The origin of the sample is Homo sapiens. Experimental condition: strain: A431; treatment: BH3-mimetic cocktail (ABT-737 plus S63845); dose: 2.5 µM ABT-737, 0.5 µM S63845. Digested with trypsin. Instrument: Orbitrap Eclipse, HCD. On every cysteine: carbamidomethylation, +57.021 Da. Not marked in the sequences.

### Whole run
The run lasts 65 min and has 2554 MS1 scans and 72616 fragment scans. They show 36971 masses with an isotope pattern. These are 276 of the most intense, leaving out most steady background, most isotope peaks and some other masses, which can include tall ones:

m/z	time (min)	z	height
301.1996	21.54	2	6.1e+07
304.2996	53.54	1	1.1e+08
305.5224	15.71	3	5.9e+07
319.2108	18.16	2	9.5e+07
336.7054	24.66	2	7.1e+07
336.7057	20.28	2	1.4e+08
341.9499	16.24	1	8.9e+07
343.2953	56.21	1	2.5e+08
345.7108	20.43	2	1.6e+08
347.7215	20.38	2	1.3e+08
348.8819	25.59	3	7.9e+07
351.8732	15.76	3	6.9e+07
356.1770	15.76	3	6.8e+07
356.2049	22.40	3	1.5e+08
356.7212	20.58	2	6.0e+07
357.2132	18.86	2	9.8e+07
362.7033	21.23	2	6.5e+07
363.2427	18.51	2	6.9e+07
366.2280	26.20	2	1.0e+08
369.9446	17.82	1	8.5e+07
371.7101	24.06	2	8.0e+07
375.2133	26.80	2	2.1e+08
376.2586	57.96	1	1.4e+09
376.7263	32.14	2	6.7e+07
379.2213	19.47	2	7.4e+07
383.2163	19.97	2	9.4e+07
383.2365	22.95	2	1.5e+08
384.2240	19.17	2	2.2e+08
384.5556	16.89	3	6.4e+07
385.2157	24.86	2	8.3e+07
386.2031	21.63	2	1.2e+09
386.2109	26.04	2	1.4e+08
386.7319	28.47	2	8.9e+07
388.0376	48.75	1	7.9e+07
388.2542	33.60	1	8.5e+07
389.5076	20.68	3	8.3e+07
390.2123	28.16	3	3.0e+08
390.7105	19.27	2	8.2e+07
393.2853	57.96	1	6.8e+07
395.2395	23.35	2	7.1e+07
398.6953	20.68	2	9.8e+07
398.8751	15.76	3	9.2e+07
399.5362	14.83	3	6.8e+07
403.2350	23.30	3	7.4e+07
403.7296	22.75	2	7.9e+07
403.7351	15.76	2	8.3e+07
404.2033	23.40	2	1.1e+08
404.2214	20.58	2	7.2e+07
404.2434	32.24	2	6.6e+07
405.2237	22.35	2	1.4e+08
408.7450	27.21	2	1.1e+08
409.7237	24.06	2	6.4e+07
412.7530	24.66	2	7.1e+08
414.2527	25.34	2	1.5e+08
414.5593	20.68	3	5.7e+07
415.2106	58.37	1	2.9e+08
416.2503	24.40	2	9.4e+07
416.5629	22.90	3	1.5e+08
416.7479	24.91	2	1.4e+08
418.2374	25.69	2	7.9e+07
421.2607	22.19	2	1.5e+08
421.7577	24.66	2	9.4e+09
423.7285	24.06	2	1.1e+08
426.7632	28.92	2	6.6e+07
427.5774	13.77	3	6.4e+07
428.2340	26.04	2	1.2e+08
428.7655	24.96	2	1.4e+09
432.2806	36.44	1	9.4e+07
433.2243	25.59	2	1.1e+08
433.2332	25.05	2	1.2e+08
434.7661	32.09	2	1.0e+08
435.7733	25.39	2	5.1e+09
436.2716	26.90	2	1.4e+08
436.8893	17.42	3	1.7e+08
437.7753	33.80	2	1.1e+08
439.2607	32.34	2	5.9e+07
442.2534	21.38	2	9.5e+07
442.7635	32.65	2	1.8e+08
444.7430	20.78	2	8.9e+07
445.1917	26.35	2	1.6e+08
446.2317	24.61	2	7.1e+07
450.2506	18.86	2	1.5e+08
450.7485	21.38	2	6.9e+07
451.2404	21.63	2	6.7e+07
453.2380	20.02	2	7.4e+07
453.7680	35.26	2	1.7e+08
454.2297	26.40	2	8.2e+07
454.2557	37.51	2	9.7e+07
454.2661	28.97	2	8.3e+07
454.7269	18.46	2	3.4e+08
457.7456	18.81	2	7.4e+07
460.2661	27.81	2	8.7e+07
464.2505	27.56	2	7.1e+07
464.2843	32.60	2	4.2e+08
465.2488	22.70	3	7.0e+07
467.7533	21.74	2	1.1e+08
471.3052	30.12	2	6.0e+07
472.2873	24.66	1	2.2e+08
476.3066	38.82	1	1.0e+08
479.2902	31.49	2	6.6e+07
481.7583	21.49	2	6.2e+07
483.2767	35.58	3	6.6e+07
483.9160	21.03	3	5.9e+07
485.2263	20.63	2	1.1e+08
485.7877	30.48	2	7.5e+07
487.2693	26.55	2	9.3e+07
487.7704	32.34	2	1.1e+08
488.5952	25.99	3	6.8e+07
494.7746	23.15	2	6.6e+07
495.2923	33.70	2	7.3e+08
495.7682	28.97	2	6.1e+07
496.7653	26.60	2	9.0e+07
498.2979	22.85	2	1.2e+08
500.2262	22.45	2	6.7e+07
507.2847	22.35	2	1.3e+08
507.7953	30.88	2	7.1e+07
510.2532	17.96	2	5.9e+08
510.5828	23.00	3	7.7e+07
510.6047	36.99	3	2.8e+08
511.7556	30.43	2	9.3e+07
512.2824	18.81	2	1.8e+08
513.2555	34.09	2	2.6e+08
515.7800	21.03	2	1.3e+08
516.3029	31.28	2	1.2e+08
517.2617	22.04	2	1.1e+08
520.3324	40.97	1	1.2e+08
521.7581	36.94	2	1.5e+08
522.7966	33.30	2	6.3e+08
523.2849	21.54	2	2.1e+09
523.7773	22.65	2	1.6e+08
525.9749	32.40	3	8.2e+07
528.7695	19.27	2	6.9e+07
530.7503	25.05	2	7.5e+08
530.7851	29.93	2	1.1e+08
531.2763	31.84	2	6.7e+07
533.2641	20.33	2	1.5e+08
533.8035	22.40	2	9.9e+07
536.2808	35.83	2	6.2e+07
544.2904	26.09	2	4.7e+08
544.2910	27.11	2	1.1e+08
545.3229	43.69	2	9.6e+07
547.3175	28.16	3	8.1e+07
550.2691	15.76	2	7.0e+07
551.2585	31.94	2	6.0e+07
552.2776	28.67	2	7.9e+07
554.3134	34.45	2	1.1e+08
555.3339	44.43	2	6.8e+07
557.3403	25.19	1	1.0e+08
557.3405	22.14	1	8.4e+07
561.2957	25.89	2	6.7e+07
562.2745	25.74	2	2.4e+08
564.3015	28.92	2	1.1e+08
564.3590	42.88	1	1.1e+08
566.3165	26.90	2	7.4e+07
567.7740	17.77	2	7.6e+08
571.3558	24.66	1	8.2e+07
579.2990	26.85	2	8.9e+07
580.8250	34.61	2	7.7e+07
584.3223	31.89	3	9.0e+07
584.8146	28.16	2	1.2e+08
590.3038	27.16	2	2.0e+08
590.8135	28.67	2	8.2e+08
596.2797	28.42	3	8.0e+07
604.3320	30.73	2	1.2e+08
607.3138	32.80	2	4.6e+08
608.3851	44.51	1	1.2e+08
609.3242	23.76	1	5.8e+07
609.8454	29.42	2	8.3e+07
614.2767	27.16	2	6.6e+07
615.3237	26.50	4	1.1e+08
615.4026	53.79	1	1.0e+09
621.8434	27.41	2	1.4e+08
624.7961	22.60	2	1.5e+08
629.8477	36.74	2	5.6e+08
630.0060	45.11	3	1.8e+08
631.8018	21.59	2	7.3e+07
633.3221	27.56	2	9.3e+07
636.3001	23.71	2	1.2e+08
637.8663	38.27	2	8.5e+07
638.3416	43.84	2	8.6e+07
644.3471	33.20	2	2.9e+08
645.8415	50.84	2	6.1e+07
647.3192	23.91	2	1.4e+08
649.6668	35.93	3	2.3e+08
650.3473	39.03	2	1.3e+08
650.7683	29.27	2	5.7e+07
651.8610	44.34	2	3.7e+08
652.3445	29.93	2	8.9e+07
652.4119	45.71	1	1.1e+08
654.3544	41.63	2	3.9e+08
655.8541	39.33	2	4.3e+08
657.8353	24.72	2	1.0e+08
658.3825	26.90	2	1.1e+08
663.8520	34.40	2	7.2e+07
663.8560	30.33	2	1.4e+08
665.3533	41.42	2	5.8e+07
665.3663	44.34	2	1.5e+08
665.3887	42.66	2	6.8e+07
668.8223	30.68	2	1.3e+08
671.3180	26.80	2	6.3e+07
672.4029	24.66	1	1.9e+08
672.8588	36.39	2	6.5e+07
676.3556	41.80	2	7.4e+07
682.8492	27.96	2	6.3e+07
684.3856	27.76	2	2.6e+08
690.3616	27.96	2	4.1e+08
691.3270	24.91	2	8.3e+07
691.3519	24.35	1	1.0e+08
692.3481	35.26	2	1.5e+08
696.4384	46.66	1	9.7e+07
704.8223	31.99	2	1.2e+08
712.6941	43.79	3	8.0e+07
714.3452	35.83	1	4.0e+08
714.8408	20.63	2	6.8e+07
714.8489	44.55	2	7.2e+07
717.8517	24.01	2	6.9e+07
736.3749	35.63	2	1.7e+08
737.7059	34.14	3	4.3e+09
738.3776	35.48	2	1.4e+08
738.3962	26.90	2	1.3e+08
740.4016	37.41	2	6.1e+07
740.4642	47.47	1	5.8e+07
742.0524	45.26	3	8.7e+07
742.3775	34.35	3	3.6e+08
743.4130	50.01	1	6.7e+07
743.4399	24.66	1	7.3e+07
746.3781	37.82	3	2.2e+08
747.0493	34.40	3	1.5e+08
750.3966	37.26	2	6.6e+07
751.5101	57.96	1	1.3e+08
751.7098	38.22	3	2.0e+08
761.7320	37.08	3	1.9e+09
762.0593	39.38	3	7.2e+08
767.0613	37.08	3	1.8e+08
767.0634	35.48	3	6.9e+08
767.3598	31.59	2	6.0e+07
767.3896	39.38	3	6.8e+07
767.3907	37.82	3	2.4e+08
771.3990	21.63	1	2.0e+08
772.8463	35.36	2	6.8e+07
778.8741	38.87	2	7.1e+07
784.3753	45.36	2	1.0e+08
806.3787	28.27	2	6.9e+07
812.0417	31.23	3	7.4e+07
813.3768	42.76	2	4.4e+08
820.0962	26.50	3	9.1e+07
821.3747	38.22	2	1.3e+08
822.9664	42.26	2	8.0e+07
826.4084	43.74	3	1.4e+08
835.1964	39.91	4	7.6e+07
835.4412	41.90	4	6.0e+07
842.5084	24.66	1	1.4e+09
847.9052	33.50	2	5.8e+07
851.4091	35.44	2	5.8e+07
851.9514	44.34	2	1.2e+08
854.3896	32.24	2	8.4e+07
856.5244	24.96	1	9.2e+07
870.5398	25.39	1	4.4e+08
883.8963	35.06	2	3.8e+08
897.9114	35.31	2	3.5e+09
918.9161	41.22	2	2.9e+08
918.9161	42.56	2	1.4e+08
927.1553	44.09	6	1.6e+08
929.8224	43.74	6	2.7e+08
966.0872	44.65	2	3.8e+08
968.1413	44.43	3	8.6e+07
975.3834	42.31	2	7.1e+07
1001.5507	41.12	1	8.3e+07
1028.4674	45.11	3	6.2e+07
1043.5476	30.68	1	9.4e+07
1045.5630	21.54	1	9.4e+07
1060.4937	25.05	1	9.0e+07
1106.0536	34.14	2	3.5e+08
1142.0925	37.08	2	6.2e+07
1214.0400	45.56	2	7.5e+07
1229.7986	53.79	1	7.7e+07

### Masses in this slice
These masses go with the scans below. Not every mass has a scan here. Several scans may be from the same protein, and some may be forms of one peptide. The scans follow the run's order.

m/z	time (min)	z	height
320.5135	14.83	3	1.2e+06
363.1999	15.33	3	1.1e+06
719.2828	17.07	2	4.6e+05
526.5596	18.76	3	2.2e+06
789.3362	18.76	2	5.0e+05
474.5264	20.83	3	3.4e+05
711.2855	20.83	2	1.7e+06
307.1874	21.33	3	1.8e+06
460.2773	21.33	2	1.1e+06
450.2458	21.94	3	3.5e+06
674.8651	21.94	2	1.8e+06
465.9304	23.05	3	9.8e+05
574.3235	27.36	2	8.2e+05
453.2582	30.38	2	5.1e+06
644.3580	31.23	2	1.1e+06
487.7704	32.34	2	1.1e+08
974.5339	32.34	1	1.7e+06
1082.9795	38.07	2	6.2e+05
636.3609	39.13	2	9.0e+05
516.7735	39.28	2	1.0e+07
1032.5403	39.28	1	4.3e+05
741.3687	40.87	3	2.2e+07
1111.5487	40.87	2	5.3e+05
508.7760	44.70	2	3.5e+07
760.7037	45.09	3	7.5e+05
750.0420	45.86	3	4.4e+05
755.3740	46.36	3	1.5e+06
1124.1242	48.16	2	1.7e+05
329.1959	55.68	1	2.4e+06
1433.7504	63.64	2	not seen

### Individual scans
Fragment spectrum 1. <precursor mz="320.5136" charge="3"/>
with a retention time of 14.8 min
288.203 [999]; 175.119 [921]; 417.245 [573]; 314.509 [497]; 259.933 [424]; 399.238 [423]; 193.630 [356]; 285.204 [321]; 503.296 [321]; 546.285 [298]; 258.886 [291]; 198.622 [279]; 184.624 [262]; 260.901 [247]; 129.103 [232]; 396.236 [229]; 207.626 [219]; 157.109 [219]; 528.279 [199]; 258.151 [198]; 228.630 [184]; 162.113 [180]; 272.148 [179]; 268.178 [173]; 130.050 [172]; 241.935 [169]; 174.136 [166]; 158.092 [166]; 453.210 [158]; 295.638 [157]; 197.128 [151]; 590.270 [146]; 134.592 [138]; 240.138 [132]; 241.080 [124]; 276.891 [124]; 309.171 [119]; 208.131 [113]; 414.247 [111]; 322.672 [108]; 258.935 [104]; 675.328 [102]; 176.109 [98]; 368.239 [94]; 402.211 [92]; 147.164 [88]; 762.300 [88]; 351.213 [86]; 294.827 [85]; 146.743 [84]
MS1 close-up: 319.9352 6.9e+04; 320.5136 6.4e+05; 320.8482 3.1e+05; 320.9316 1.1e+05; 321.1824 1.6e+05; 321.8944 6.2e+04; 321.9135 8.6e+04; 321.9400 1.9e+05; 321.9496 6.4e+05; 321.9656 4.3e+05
Marked peaks:
y1 175.12
y2 288.20
y3 417.25
y4 546.29
y5 675.33
b2 285.20
b3 414.25
b3++ 207.63
b4++ 272.15
y1-H2O 157.11
y1-NH3 158.09
y3-H2O 399.24
y4-H2O 528.28
b2-NH3 268.18
b2-NH3++ 134.59
b3-H2O 396.24
b3-H2O++ 198.62
parent-H2O+++ 314.51
Top hit: KREEEIR 55%; or RKEEELR 30%
Another sequence also explains some of the peaks.

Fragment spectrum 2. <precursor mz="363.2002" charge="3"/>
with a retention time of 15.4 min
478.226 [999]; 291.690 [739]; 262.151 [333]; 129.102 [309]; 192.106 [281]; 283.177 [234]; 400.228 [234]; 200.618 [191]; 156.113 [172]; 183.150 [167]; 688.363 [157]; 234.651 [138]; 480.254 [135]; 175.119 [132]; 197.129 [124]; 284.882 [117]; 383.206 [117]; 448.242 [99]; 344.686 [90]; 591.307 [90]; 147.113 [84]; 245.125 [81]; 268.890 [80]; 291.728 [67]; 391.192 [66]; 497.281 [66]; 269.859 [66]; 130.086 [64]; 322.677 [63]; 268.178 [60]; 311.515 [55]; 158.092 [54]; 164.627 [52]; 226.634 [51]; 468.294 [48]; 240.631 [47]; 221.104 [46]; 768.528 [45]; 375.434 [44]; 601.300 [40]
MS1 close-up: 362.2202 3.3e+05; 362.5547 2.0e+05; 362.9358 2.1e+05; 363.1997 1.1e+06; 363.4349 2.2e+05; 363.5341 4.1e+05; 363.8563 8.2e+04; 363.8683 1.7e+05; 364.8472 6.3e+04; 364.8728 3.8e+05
Marked peaks:
y1 175.12
y2 262.15
y3 391.19
y4 478.23
y5 591.31
y6 688.36
y6++ 344.69
y8++ 480.25
b3 400.23
b3++ 200.62
b4 497.28
y1-NH3 158.09
y2-NH3 245.13
b2-NH3 268.18
b3-NH3 383.21
b3-NH3++ 192.11
b4-NH3++ 240.63
b8-H2O++ 448.24
Top hit: KRDPISESR 99%

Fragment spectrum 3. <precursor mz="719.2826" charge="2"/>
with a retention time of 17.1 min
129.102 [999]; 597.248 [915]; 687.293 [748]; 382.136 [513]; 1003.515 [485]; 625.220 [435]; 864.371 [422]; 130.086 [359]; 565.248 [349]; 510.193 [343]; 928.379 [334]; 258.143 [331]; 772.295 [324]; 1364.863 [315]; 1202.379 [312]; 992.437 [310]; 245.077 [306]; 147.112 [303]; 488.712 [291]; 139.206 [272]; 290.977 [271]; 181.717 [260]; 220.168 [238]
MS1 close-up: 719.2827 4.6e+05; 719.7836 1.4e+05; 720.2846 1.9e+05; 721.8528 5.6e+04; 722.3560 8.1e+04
Marked peaks:
y1 147.11
y7 928.38
y9++ 597.25
b2 245.08
b3 382.14
b4 510.19
b5 625.22
b6 772.30
y1-H2O 129.10
y1-NH3 130.09
y2-NH3 258.14
y7-CH4SO 864.37
y8-CH4SO 992.44
y9-CH4SO++ 565.25
Top hit: DEHQDFM(ox)DEQK 99%

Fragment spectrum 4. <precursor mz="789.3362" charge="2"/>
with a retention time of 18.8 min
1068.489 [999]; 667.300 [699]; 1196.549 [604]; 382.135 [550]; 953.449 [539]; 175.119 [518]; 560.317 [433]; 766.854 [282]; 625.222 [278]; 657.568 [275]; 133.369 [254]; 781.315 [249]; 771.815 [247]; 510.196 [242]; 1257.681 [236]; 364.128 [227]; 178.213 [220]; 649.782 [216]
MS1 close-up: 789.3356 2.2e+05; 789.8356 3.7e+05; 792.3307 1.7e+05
Relative to scan 3, this peptide measures about 140.11 Da heavier. Shared peaks include scan 3's b3, b4 and b5. Moved by the same mass, divided by the ion's charge: scan 3's y7 to 1068.49 (y8 here), y9++ to 667.30 (y10++ here).
Marked peaks:
y1 175.12
y4 560.32
y7 953.45
y8 1068.49
y9 1196.55
y10++ 667.30
b3 382.14
b4 510.20
b5 625.22
b3-H2O 364.13
Top hit: DEHQDFMDEQKR 99%

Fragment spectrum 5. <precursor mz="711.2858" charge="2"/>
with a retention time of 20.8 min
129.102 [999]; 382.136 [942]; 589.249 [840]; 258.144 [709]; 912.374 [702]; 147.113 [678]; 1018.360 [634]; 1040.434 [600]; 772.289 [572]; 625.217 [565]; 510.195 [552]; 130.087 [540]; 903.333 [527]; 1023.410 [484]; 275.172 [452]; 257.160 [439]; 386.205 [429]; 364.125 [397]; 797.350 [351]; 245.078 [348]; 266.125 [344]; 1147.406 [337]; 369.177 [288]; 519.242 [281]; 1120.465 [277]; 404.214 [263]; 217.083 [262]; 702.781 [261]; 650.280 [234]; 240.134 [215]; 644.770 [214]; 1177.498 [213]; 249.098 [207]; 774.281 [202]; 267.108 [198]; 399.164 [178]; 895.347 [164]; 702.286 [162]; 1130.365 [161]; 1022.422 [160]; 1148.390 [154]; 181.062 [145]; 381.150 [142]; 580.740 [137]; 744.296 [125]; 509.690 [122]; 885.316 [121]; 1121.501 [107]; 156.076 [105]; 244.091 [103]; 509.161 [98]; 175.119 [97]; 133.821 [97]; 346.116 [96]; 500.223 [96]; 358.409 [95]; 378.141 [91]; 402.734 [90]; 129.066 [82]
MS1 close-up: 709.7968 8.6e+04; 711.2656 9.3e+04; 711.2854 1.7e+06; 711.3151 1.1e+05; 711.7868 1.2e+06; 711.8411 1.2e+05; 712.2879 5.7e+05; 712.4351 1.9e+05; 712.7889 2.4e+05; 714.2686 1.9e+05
Compared with scan 3, the neutral mass is about 15.99 Da lighter. Recurring here: scan 3's b2, b3, b4, b5, b6 and y1. Moved by the same mass, divided by the ion's charge: scan 3's y7 to 912.37, y9++ to 589.25.
Marked peaks:
y1 147.11
y2 275.17
y3 404.21
y4 519.24
y5 650.28
y6 797.35
y7 912.37
y8 1040.43
y9 1177.50
y9++ 589.25
b2 245.08
b3 382.14
b4 510.20
b5 625.22
b6 772.29
b7 903.33
b8 1018.36
b8++ 509.69
b9 1147.41
y1-H2O 129.10
y1-NH3 130.09
y2-H2O 257.16
y2-NH3 258.14
y3-H2O 386.21
y7-NH3 895.35
y8-H2O 1022.42
y8-NH3 1023.41
y9-NH3++ 580.74
y10-H2O++ 644.77
b3-H2O 364.13
b6-NH3++ 378.14
b7-H2O 885.32
b9-NH3 1130.37
a2 217.08
a6 744.30
parent-H2O++ 702.29
parent-NH3++ 702.78
QD internal 244.09
EH-H2O internal 249.10
HQ internal 266.13
EH internal 267.11
HQD internal 381.15
Top hit: DEHQDFMDEQK 99%

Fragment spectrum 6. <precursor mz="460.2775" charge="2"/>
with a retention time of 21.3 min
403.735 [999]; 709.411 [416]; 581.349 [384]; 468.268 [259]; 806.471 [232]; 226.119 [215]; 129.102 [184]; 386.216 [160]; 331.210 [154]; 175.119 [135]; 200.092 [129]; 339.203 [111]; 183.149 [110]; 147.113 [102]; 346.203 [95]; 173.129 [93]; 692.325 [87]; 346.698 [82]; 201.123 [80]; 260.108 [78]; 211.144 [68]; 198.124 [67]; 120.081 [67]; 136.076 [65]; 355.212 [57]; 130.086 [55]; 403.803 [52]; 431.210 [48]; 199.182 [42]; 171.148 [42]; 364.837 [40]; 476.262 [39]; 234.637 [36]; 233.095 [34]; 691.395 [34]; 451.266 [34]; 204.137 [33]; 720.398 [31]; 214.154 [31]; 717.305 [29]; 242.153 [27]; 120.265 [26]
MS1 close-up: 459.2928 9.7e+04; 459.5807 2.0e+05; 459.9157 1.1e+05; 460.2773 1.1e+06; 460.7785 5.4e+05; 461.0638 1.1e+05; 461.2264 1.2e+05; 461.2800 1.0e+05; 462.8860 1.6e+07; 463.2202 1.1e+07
Marked peaks:
y1 175.12
y3 331.21
y4 468.27
y4++ 234.64
y5 581.35
y6 709.41
y6++ 355.21
y7 806.47
y7++ 403.74
b2 211.14
b3 339.20
y6-NH3++ 346.70
a2 183.15
PQ-CO internal 198.12
QL-CO internal 214.15
PQ internal 226.12
QL internal 242.15
PQLH internal 476.26
Top hit: LPQLHGVR 99%

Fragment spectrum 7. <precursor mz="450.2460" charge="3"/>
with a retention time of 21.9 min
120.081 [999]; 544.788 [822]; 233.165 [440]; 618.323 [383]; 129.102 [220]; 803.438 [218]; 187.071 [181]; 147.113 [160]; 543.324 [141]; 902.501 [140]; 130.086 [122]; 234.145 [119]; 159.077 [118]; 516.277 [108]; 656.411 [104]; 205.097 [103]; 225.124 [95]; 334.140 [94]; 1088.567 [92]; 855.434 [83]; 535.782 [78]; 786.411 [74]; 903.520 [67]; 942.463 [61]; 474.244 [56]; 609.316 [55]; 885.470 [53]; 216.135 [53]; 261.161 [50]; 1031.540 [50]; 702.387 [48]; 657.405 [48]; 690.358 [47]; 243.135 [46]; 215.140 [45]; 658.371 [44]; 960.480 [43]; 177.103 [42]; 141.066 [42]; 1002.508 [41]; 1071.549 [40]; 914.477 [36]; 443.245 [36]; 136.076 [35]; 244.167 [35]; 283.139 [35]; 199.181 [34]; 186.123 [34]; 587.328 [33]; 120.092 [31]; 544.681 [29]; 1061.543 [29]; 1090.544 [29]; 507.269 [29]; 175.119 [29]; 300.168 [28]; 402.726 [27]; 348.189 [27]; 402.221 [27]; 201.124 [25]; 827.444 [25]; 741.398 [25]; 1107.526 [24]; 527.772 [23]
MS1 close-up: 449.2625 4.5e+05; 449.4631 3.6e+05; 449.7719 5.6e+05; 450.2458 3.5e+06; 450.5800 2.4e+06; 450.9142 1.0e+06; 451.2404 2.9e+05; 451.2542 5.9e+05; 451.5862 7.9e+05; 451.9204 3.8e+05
Marked peaks:
y1 147.11
y2 234.15
y3 348.19
y4++ 225.12
y6 702.39
y8 902.50
y9 1031.54
y9++ 516.28
y10 1088.57
y10++ 544.79
y11++ 618.32
b2 261.16
b7 803.44
b7++ 402.22
y1-H2O 129.10
y1-NH3 130.09
y2-H2O 216.14
y8-NH3 885.47
y8-NH3++ 443.25
y9-H2O++ 507.27
y10-NH3 1071.55
y10-H2O++ 535.78
y11-H2O++ 609.32
b3-H2O 300.17
b7-NH3 786.41
a2 233.17
GE-CO internal 159.08
FG-CO internal 177.10
GE internal 187.07
VT internal 201.12
FG internal 205.10
FGE internal 334.14
imm F 120.08
b7++ isotope 402.73
Top hit: LFGEVTRPTNSK 99%

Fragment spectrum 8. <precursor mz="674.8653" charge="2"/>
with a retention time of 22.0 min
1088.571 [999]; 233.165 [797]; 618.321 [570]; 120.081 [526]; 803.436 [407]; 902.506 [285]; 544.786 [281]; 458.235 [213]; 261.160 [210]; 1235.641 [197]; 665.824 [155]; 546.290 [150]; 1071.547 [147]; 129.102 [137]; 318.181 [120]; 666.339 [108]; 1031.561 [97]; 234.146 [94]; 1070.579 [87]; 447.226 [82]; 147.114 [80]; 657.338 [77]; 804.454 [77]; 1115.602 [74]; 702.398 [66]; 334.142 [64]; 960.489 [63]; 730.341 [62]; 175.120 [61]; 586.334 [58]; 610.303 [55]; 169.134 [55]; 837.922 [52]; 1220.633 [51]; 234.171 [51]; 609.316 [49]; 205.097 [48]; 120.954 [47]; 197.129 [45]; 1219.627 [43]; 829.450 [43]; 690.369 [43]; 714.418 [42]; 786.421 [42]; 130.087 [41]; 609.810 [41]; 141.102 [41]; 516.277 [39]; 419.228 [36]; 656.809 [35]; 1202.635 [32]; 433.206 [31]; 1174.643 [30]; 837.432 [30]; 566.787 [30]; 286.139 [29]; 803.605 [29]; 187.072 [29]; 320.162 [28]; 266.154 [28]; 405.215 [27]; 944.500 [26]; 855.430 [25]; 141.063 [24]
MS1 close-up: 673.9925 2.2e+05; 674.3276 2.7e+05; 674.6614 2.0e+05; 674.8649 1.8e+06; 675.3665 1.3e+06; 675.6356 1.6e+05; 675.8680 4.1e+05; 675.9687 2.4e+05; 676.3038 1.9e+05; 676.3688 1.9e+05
Same neutral mass as scan 7, at another charge and at about the same time. Shared peaks include that scan's y2, y6, y8, y9, y9++, y10, y10++ and y11++.
Marked peaks:
y1 147.11
y2 234.15
y6 702.40
y8 902.51
y9 1031.56
y9++ 516.28
y10 1088.57
y10++ 544.79
y11 1235.64
y11++ 618.32
b2 261.16
b3 318.18
b4 447.23
b5 546.29
b7 803.44
b10 1115.60
b11 1202.64
y1-H2O 129.10
y1-NH3 130.09
y10-H2O 1070.58
y10-NH3 1071.55
y11-H2O++ 609.32
y11-NH3++ 609.81
b7-NH3 786.42
a2 233.17
a4 419.23
parent-NH3++ 666.34
GE internal 187.07
FG internal 205.10
GEV internal 286.14
FGE internal 334.14
FGEV internal 433.21
imm F 120.08
Top hit: LFGEVTRPTNSK 99%

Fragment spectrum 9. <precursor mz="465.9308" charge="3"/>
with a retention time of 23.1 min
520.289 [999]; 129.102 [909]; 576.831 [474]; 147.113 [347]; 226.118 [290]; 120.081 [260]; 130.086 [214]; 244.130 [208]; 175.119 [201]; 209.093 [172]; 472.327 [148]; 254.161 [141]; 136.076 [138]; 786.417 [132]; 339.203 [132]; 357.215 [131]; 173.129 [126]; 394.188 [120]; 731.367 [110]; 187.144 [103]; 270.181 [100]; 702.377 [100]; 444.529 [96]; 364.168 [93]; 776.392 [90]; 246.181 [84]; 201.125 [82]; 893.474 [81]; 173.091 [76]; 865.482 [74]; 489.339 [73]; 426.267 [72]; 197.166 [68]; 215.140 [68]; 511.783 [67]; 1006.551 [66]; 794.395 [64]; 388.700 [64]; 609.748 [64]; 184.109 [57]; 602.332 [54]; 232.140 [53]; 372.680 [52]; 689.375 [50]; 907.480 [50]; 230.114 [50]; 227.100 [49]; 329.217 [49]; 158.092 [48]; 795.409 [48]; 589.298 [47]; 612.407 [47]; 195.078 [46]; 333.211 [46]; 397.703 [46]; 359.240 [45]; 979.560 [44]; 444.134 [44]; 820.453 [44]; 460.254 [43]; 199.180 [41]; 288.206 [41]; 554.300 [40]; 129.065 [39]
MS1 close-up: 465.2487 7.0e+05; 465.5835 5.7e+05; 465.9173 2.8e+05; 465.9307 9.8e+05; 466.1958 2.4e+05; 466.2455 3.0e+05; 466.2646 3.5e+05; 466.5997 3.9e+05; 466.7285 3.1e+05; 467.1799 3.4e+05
Marked peaks:
y1 147.11
y2 246.18
y3 333.21
y7 786.42
y9++ 520.29
y10++ 576.83
b2 244.13
b3 357.22
y1-H2O 129.10
y1-NH3 130.09
b2-H2O 226.12
b2-NH3 227.10
b3-H2O 339.20
a3 329.22
parent-NH3+++ 460.25
PR internal 254.16
Top hit: DKLPRPPCVSVK 99%

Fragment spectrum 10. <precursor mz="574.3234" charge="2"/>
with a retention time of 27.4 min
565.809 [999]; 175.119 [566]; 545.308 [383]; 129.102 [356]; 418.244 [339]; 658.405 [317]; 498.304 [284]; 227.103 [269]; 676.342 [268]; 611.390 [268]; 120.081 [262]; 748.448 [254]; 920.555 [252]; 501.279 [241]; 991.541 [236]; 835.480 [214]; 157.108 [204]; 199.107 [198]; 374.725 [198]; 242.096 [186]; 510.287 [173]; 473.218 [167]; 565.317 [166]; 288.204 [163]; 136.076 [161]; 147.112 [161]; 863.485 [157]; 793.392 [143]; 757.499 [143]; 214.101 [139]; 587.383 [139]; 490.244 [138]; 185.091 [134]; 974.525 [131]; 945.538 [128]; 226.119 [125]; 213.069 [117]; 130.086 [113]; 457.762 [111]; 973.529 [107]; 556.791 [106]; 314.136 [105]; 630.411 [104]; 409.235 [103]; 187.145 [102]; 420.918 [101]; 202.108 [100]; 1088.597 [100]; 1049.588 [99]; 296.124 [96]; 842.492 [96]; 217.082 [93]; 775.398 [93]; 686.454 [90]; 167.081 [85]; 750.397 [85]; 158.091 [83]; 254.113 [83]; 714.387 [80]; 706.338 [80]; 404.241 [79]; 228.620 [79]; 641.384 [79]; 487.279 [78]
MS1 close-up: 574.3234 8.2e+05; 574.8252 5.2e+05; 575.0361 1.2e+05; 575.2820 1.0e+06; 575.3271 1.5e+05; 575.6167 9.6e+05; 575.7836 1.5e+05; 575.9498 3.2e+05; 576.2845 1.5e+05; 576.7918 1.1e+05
Marked peaks:
y1 175.12
y4 490.24
y6 750.40
y7 863.49
y8 991.54
b5 658.41
b7 842.49
b8 973.53
y1-H2O 157.11
y1-NH3 158.09
y4-NH3 473.22
b5-NH3 641.38
a5 630.41
a8 945.54
parent-H2O++ 565.32
parent-NH3++ 565.81
imm F 120.08
b8 isotope 974.53
Top hit: RQLFLPSMR 99%

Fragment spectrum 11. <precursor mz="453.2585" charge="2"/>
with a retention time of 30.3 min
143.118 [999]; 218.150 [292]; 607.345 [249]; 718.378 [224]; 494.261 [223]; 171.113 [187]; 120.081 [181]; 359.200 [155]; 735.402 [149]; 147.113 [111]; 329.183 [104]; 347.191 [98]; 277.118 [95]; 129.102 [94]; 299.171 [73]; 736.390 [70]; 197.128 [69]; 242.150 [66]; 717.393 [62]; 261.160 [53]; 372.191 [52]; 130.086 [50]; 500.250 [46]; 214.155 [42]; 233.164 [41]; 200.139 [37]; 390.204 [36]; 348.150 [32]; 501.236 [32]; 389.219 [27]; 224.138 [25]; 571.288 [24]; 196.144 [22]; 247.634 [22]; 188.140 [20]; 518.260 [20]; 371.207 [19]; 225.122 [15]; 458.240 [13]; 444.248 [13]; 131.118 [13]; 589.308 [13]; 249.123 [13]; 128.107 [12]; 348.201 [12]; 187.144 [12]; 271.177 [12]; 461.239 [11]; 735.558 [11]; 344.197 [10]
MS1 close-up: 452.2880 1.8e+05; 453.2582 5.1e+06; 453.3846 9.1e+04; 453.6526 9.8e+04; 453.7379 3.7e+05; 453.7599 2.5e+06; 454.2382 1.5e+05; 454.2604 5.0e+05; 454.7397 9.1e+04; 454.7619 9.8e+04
Marked peaks:
y1 147.11
y2 218.15
y3 347.19
y4 494.26
y4++ 247.63
y5 607.35
y6 735.40
b2 171.11
b3 299.17
y1-H2O 129.10
y1-NH3 130.09
y2-H2O 200.14
y3-H2O 329.18
y6-H2O 717.39
y6-NH3 718.38
y6-H2O++ 359.20
a2 143.12
a3 271.18
parent-H2O++ 444.25
LQ-CO internal 214.16
LF-CO internal 233.16
LQ internal 242.15
FE-CO internal 249.12
LF internal 261.16
FE internal 277.12
LFE-H2O internal 372.19
QLF internal 389.22
LFE internal 390.20
LFEA internal 461.24
QLFE internal 518.26
imm F 120.08
Top hit: GLQLFEAK 99%

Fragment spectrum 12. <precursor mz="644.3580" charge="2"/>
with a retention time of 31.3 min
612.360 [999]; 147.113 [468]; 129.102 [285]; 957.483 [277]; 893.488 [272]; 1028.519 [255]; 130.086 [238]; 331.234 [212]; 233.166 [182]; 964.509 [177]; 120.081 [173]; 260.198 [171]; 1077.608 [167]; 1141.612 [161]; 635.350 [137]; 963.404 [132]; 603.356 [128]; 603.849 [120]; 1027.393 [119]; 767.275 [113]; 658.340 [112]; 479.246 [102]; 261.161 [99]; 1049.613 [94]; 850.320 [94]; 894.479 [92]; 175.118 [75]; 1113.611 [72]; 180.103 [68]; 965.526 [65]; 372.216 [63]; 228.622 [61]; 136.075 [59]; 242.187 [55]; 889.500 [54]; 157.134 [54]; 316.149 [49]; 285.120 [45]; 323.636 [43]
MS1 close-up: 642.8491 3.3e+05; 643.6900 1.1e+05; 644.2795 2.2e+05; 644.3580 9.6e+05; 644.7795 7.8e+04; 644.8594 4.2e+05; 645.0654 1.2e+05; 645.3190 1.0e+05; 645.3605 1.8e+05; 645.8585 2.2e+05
Marked peaks:
y1 147.11
y2 260.20
y3 331.23
b5 658.34
b8 957.48
b8++ 479.25
b9 1028.52
b10 1141.61
y1-H2O 129.10
y1-NH3 130.09
y2-H2O 242.19
b8-CH4SO 893.49
b10-CH4SO 1077.61
a10 1113.61
parent-CH4SO++ 612.36
parent-H2O++ 635.35
Top hit: (ac)-VRM(ox)NVLADALK 30%

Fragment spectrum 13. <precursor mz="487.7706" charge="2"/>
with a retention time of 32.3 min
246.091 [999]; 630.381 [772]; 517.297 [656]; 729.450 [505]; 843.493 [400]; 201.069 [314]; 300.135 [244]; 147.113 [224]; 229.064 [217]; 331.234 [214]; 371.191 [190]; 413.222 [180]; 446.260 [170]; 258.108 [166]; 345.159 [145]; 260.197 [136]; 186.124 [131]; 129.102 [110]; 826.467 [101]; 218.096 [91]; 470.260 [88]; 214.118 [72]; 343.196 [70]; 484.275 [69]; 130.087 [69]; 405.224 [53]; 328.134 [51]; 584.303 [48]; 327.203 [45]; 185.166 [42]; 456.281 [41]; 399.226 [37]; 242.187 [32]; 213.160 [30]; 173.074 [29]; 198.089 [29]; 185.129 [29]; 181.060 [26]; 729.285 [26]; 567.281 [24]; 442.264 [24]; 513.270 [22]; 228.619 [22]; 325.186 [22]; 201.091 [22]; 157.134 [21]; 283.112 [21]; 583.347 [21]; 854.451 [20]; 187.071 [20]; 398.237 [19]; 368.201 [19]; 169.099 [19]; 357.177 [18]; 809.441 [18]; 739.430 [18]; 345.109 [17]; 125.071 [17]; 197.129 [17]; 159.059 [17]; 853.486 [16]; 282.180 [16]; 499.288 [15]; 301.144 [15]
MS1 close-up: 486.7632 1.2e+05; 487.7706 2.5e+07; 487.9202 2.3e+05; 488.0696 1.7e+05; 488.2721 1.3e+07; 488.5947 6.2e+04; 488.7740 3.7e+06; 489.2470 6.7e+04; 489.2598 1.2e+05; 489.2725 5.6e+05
Marked peaks:
y1 147.11
y2 260.20
y3 331.23
y4 446.26
y5 517.30
y6 630.38
y7 729.45
y8 843.49
b2 246.09
b3 345.16
y1-H2O 129.10
y1-NH3 130.09
y2-H2O 242.19
y5-H2O 499.29
y8-NH3 826.47
b2-NH3 229.06
b3-NH3 328.13
a2 218.10
LA-CO internal 157.13
LA internal 185.13
VL-CO internal 185.17
NV-CO internal 186.12
AD internal 187.07
VL internal 213.16
NV internal 214.12
ADA internal 258.11
NVL internal 327.20
LADA internal 371.19
NVLA internal 398.24
VLAD internal 399.23
Top hit: MNVLADALK 99%

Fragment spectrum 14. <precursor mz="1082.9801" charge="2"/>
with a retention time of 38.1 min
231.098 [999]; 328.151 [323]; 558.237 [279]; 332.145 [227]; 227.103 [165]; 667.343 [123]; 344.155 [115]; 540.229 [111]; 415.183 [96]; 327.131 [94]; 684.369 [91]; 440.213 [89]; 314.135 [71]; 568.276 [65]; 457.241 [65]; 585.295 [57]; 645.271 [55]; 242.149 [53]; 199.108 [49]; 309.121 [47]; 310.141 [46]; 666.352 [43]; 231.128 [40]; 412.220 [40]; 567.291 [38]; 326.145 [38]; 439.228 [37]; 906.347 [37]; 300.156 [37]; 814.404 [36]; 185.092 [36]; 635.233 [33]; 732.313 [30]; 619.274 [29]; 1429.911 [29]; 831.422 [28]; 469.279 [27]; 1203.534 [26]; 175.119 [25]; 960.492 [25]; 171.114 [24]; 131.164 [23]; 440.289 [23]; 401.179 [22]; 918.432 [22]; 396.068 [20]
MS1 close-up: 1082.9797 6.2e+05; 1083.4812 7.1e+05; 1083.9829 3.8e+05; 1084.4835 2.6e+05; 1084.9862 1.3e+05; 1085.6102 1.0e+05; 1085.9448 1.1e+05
Marked peaks:
y2 231.10
y3 332.15
y5 558.24
y6 645.27
b3 344.16
b4 457.24
b5 585.30
b6 684.37
b7 831.42
b8 960.49
y3-H2O 314.14
y5-H2O 540.23
b3-H2O 326.15
b3-NH3 327.13
b4-H2O 439.23
b4-NH3 440.21
b5-H2O 567.29
b5-NH3 568.28
b6-H2O 666.35
b6-NH3 667.34
b7-NH3 814.40
TP-CO internal 171.11
SP internal 185.09
TP internal 199.11
PE internal 227.10
QI internal 242.15
PET-H2O internal 310.14
PET internal 328.15
TSPE internal 415.18
QIQV internal 469.28
Top hit: QSQIQVFEDGADTTSPETPD 99%

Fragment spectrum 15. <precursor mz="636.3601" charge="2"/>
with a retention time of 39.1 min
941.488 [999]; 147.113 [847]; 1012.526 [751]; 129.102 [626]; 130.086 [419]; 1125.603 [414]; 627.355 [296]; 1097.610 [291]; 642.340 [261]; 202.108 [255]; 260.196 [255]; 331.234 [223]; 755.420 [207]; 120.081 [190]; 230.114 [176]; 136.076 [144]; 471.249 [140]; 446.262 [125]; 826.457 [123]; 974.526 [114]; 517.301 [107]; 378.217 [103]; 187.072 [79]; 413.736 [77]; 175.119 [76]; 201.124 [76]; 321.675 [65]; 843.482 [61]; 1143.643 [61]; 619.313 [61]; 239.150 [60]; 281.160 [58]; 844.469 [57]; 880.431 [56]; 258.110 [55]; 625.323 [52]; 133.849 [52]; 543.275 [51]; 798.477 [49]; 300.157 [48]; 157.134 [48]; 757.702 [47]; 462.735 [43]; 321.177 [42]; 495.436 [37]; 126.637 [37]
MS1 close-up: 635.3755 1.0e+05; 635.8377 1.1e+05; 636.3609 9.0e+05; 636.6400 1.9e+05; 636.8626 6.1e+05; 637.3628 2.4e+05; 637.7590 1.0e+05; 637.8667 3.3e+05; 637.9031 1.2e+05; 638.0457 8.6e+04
Relative to scan 13, this peptide measures about 297.18 Da heavier. The peaks in common include that scan's y1, y2, y3, y4, y5 and y8. Shifted by that mass: that scan's b2 to 543.28 (b4 here), b3 to 642.34 (b5 here).
Marked peaks:
y1 147.11
y2 260.20
y3 331.23
y4 446.26
y5 517.30
y8 843.48
y9 974.53
b4 543.28
b5 642.34
b5++ 321.68
b6 755.42
b6++ 378.22
b7 826.46
b7++ 413.74
b8 941.49
b8++ 471.25
b9 1012.53
b10 1125.60
y1-H2O 129.10
y1-NH3 130.09
b2-NH3 281.16
b5-NH3 625.32
b8-NH3++ 462.74
a10 1097.61
parent-H2O++ 627.36
AD internal 187.07
ADA internal 258.11
LAD internal 300.16
Top hit: (ac)-VRMNVLADALK 99%

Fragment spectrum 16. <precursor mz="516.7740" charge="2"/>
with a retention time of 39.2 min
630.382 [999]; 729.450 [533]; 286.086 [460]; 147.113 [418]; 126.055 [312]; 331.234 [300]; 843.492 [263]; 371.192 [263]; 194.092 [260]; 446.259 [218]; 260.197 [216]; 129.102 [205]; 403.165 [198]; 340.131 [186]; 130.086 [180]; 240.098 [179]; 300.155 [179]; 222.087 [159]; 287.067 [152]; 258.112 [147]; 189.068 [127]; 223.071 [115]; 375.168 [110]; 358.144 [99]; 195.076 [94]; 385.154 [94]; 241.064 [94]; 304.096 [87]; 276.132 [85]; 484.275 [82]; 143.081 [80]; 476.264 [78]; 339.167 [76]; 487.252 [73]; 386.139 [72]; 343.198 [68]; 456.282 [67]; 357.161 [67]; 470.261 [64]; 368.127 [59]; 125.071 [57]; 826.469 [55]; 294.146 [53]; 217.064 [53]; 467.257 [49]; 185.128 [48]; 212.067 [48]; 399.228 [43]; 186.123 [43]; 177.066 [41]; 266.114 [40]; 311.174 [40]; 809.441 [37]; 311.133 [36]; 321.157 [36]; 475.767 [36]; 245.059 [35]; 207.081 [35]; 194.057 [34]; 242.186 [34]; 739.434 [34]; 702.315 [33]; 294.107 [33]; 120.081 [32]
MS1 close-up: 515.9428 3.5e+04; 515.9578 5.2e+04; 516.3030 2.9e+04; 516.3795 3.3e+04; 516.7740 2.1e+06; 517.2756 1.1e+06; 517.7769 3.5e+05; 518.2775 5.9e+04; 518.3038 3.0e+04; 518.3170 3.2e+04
Against scan 13, the neutral mass is about 58.01 Da heavier. Shared peaks include that scan's y1, y2, y3, y4, y6, y7 and y8. Moved by the same mass: that scan's b2 to 304.10, b3 to 403.17.
Marked peaks:
y1 147.11
y2 260.20
y3 331.23
y4 446.26
y6 630.38
y7 729.45
y8 843.49
b2 304.10
b3 403.17
b6 702.32
y1-H2O 129.10
y1-NH3 130.09
y2-H2O 242.19
y8-NH3 826.47
b2-CH4SO 240.10
b2-H2O 286.09
b2-NH3 287.07
b3-CH4SO 339.17
b3-H2O 385.15
b3-NH3 386.14
a3 375.17
LA internal 185.13
LAD internal 300.16
LADA internal 371.19
Top hit: (ac)-M(ox)NVLADALK 90%

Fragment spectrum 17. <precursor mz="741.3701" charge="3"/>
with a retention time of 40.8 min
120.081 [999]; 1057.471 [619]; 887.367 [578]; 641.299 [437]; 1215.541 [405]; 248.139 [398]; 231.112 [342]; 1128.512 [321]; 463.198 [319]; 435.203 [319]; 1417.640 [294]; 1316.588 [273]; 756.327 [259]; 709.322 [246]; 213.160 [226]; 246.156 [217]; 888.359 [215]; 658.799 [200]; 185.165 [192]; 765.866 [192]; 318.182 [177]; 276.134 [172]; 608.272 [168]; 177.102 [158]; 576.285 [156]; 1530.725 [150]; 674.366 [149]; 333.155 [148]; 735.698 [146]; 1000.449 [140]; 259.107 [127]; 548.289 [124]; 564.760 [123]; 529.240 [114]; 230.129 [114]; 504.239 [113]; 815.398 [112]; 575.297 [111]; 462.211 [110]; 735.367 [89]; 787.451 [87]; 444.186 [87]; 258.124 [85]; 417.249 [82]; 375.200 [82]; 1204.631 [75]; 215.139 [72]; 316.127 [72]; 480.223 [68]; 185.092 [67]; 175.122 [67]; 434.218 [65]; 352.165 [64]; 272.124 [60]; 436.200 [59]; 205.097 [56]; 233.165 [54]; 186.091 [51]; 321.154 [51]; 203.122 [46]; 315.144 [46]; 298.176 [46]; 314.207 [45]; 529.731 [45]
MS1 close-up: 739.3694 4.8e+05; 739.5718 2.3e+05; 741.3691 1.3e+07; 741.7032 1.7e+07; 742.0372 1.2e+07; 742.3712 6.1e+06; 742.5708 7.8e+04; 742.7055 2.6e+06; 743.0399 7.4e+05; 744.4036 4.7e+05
Marked peaks:
y1 175.12
y2 246.16
y3 375.20
y4 504.24
y5 641.30
y5++ 321.15
y6 756.33
y7 887.37
y7++ 444.19
y8 1000.45
y9 1057.47
y9++ 529.24
y10 1128.51
y10++ 564.76
y11 1215.54
y11++ 608.27
y12 1316.59
y12++ 658.80
y13 1417.64
y13++ 709.32
y14 1530.73
y14++ 765.87
y15++ 815.40
b2 276.13
b3 333.16
b4 480.22
b2-H2O 258.12
b2-NH3 259.11
b3-H2O 315.14
b3-NH3 316.13
b4-H2O 462.21
b4-NH3 463.20
b5-H2O 575.30
b5-NH3 576.29
b6-H2O 674.37
b7-H2O 787.45
b12-H2O 1204.63
a2 248.14
parent-H2O+++ 735.37
parent-NH3+++ 735.70
FG-CO internal 177.10
IV-CO internal 185.17
FG internal 205.10
IV internal 213.16
LT internal 215.14
VLT internal 314.21
GFI internal 318.18
FGF internal 352.17
GFIV internal 417.25
imm F 120.08
Top hit: QFGFIVLTTSAGIMDHEEAR 99%

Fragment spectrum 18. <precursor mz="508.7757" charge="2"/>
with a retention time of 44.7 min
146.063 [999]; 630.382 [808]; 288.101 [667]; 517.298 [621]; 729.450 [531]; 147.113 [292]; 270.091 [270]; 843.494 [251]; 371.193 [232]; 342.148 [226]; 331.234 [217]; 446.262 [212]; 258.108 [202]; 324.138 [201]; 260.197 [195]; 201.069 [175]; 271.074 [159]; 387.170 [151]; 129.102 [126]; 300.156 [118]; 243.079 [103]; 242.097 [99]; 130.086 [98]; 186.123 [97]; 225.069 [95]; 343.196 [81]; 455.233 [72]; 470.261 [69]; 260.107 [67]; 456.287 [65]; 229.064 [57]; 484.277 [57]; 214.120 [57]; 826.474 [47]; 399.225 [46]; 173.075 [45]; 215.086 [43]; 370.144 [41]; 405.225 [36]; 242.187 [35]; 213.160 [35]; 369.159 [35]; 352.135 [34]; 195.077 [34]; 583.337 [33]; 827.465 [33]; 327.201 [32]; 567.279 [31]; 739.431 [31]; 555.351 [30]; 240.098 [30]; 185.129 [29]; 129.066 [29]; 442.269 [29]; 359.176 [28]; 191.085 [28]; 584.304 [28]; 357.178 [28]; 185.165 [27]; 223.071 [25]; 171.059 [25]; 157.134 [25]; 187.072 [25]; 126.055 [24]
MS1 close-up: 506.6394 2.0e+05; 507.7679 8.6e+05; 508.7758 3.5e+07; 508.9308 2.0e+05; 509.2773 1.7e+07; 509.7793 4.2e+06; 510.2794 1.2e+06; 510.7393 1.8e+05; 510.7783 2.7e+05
Compared with scan 16, the neutral mass is about 16.00 Da lighter. Recurring here: that scan's y1, y2, y3, y4, y6, y7 and y8. Shifted by that mass: that scan's b2 to 288.10, b3 to 387.17.
Marked peaks:
y1 147.11
y2 260.20
y3 331.23
y4 446.26
y5 517.30
y6 630.38
y7 729.45
y8 843.49
b2 288.10
b3 387.17
y1-H2O 129.10
y1-NH3 130.09
y2-H2O 242.19
y8-NH3 826.47
b2-H2O 270.09
b2-NH3 271.07
b3-H2O 369.16
b3-NH3 370.14
a1 146.06
a2 260.11
a3 359.18
LA-CO internal 157.13
LA internal 185.13
VL-CO internal 185.17
NV-CO internal 186.12
AD internal 187.07
VL internal 213.16
NV internal 214.12
ADA internal 258.11
LAD internal 300.16
NVL internal 327.20
LADA internal 371.19
VLAD internal 399.23
Top hit: (+26)-M(ox)NVLADALK 90%

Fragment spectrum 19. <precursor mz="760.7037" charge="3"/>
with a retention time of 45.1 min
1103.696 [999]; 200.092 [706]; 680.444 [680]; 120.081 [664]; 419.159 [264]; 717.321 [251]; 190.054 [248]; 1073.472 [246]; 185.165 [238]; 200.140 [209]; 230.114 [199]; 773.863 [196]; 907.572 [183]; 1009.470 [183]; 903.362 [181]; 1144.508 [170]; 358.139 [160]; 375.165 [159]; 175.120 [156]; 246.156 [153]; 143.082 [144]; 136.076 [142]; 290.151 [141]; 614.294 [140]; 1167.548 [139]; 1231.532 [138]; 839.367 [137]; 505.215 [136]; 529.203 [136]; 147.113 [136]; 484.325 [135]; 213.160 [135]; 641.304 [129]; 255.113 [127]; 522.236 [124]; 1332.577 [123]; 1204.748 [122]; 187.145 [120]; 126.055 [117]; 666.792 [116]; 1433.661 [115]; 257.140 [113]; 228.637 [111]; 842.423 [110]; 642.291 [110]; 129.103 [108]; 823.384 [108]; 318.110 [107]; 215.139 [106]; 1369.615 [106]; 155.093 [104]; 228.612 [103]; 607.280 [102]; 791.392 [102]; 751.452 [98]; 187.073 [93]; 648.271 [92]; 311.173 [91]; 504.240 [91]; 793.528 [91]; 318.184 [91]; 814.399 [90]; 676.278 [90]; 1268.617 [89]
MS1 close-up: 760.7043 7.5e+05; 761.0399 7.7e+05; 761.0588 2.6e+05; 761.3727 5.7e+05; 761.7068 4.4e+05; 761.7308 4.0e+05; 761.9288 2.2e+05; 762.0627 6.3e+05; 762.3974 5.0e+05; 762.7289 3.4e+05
Relative to scan 17, this peptide measures about 58.00 Da heavier. Recurring here: that scan's y1, y2, y4 and y5.
Marked peaks:
y1 175.12
y2 246.16
y4 504.24
y5 641.30
y7 903.36
y9 1073.47
y10 1144.51
y11 1231.53
y12 1332.58
y12++ 666.79
y13 1433.66
y13++ 717.32
y14++ 773.86
y15++ 823.38
b3 375.17
b4 522.24
y7-CH4SO 839.37
y15-CH4SO++ 791.39
y15-H2O++ 814.40
b3-NH3 358.14
b4-NH3 505.22
b18-NH3++ 1009.47
a1 143.08
a2 290.15
GFI internal 318.18
imm F 120.08
Top hit: (ac)-QFGFIVLTTSAGIM(ox)DHEEAR 85%

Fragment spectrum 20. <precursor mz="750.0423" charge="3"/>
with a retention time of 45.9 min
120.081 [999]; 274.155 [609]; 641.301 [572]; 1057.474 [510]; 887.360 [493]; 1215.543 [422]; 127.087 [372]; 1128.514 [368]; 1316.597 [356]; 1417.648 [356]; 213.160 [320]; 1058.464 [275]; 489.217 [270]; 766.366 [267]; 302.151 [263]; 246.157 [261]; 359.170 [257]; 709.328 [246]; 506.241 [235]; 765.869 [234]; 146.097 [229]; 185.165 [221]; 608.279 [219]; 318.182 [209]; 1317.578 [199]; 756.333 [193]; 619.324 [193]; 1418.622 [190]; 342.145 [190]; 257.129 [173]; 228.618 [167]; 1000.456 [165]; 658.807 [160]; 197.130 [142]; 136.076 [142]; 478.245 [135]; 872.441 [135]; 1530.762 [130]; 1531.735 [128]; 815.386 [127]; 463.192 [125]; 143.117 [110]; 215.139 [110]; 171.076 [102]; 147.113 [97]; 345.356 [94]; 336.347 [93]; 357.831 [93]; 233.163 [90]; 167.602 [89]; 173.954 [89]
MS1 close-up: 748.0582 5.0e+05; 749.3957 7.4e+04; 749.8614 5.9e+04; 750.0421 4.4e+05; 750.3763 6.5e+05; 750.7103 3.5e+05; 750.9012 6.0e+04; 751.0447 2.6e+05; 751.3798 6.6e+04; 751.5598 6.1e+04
Compared with scan 17, this peptide measures about 26.02 Da heavier. Shared peaks include that scan's y11, y11++, y12, y12++, y13, y13++, y14++ and y15++. Moved by the same mass: that scan's b2 to 302.15, b3 to 359.17, b4 to 506.24.
Marked peaks:
y2 246.16
y5 641.30
y6 756.33
y7 887.36
y8 1000.46
y9 1057.47
y10 1128.51
y11 1215.54
y11++ 608.28
y12 1316.60
y12++ 658.81
y13 1417.65
y13++ 709.33
y14++ 765.87
y15++ 815.39
b2 302.15
b3 359.17
b4 506.24
b5 619.32
b3-NH3 342.15
b4-NH3 489.22
a1 127.09
a2 274.16
a4 478.25
IV-CO internal 185.17
LT-H2O internal 197.13
IV internal 213.16
LT internal 215.14
GFI internal 318.18
imm F 120.08
y14++ isotope 766.37
Top hit: (+26)-QFGFIVLTTSAGIMDHEEAR 85%

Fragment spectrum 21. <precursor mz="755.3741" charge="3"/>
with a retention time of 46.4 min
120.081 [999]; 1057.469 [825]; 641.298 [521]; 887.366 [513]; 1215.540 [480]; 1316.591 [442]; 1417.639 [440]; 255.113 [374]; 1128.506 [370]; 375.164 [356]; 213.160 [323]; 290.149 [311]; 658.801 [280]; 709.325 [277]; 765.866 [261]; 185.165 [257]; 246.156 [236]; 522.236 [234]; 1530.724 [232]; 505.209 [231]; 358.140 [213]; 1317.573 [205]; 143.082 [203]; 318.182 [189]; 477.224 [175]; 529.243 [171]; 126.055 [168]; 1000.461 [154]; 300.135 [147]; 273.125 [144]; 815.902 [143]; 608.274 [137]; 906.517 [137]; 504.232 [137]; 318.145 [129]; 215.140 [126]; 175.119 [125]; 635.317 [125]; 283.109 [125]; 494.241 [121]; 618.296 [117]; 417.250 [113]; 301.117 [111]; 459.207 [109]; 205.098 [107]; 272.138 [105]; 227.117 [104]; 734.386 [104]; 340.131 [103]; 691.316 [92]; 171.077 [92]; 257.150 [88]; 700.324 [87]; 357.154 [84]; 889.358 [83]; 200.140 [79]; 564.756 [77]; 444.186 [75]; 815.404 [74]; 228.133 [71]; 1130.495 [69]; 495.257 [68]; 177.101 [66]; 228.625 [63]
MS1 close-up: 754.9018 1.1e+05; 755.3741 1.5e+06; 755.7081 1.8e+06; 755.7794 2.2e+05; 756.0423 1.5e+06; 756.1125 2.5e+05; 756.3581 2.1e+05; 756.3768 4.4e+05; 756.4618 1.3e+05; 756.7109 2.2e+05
Relative to scan 19, the neutral mass is about 15.99 Da lighter. The peaks in common include scan 19's b3, b4, y1, y2 and y5. Moved by the same mass: scan 19's y7 to 887.37, y9 to 1057.47, y10 to 1128.51, y11 to 1215.54, y12 to 1316.59.
Marked peaks:
y1 175.12
y2 246.16
y5 641.30
y7 887.37
y7++ 444.19
y8 1000.46
y9 1057.47
y9++ 529.24
y10 1128.51
y10++ 564.76
y11 1215.54
y11++ 608.27
y12 1316.59
y12++ 658.80
y13 1417.64
y13++ 709.33
y14 1530.72
y14++ 765.87
y15++ 815.40
b1 171.08
b2 318.15
b3 375.16
b4 522.24
b5 635.32
b6 734.39
y13-H2O++ 700.32
b2-H2O 300.14
b2-NH3 301.12
b3-H2O 357.15
b3-NH3 358.14
b4-NH3 505.21
b5-NH3 618.30
a1 143.08
a2 290.15
a4 494.24
FG-CO internal 177.10
IV-CO internal 185.17
FG internal 205.10
IV internal 213.16
LT internal 215.14
GFI internal 318.18
GFIV internal 417.25
imm F 120.08
y15++ isotope 815.90
Top hit: (ac)-QFGFIVLTTSAGIMDHEEAR 85%

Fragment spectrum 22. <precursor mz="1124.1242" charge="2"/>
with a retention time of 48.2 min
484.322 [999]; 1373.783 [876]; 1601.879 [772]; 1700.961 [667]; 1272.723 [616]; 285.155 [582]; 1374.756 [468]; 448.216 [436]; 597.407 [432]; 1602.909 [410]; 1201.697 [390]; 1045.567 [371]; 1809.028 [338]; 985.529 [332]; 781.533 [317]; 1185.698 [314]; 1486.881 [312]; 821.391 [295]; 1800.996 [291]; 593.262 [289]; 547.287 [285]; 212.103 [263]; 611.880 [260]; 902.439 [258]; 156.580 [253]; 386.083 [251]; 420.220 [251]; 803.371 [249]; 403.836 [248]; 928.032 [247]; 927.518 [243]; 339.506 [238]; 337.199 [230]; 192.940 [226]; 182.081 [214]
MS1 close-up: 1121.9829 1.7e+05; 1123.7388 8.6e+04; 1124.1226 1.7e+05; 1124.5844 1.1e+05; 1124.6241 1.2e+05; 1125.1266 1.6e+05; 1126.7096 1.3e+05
Marked peaks:
y4 484.32
y5 597.41
y7 781.53
y10 1185.70
y11 1272.72
y12 1373.78
y13 1486.88
y14 1601.88
y15 1700.96
b3 285.16
b4 448.22
b5 547.29
a4 420.22
Top hit: VGQYVVDLTSFEQLALPVLR 99%

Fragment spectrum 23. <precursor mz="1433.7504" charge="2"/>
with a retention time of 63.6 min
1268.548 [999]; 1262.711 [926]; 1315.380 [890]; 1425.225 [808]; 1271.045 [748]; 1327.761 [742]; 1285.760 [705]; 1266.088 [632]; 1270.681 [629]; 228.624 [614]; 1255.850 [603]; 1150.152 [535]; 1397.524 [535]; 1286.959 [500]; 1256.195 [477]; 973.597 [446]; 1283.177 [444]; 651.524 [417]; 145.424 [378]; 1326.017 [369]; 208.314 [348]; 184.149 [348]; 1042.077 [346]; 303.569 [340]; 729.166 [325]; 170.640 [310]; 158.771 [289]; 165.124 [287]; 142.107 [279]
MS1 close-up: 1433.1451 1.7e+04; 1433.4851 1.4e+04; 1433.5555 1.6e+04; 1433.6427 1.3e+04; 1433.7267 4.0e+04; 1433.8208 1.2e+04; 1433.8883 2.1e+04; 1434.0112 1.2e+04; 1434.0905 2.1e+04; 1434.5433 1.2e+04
Marked peaks: no assignments
Top hit: unassigned

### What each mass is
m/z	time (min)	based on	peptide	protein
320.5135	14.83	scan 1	KREEEIR (uncertain)	-
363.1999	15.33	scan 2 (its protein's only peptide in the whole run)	KRDPISESR	FZD6 (rests on one peptide)
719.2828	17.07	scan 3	DEHQDFM(ox)DEQK	MRPS33
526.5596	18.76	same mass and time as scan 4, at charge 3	DEHQDFMDEQKR	MRPS33
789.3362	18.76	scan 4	DEHQDFMDEQKR	MRPS33
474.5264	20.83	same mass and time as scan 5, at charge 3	DEHQDFMDEQK	MRPS33
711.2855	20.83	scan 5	DEHQDFMDEQK	MRPS33
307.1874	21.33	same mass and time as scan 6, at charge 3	LPQLHGVR	ORMDL3
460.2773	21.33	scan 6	LPQLHGVR	ORMDL3
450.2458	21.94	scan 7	LFGEVTRPTNSK	MRPS33
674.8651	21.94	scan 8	LFGEVTRPTNSK	MRPS33
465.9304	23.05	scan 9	DKLPRPPCVSVK	SARG
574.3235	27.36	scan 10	RQLFLPSMR	RABIF
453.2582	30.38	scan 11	GLQLFEAK	PHLDA3
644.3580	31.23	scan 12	(ac)-VRM(ox)NVLADALK (only a guess)	RPS15A, if the peptide is right
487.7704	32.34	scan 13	MNVLADALK	RPS15A
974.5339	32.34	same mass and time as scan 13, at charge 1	MNVLADALK	RPS15A
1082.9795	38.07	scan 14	QSQIQVFEDGADTTSPETPD	DCTN1
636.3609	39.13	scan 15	(ac)-VRMNVLADALK	RPS15A
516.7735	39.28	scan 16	(ac)-M(ox)NVLADALK	RPS15A
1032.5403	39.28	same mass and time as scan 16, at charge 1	(ac)-M(ox)NVLADALK	RPS15A
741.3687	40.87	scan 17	QFGFIVLTTSAGIMDHEEAR	RPS15A
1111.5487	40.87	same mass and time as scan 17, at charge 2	QFGFIVLTTSAGIMDHEEAR	RPS15A
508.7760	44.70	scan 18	(+26)-M(ox)NVLADALK	RPS15A
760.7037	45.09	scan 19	(ac)-QFGFIVLTTSAGIM(ox)DHEEAR	RPS15A
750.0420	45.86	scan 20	(+26)-QFGFIVLTTSAGIMDHEEAR	RPS15A
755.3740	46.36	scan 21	(ac)-QFGFIVLTTSAGIMDHEEAR	RPS15A
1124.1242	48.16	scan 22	VGQYVVDLTSFEQLALPVLR	NTPCR
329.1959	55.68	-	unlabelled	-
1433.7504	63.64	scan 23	unlabelled	-

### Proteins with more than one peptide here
- Scans 3, 4, 5, 7 and 8: 3 peptides of Small ribosomal subunit protein mS33 (MRPS33, Q9Y291). These scans cover residues 18-29 and 73-84 of its 106 residues.
- Scans 13, 15, 16, 17, 18, 19, 20 and 21: 3 peptides of Small ribosomal subunit protein uS8 (RPS15A, P62244). These scans cover residues 2-12 and 98-117 of its 130 residues. Scan 12 may belong here too.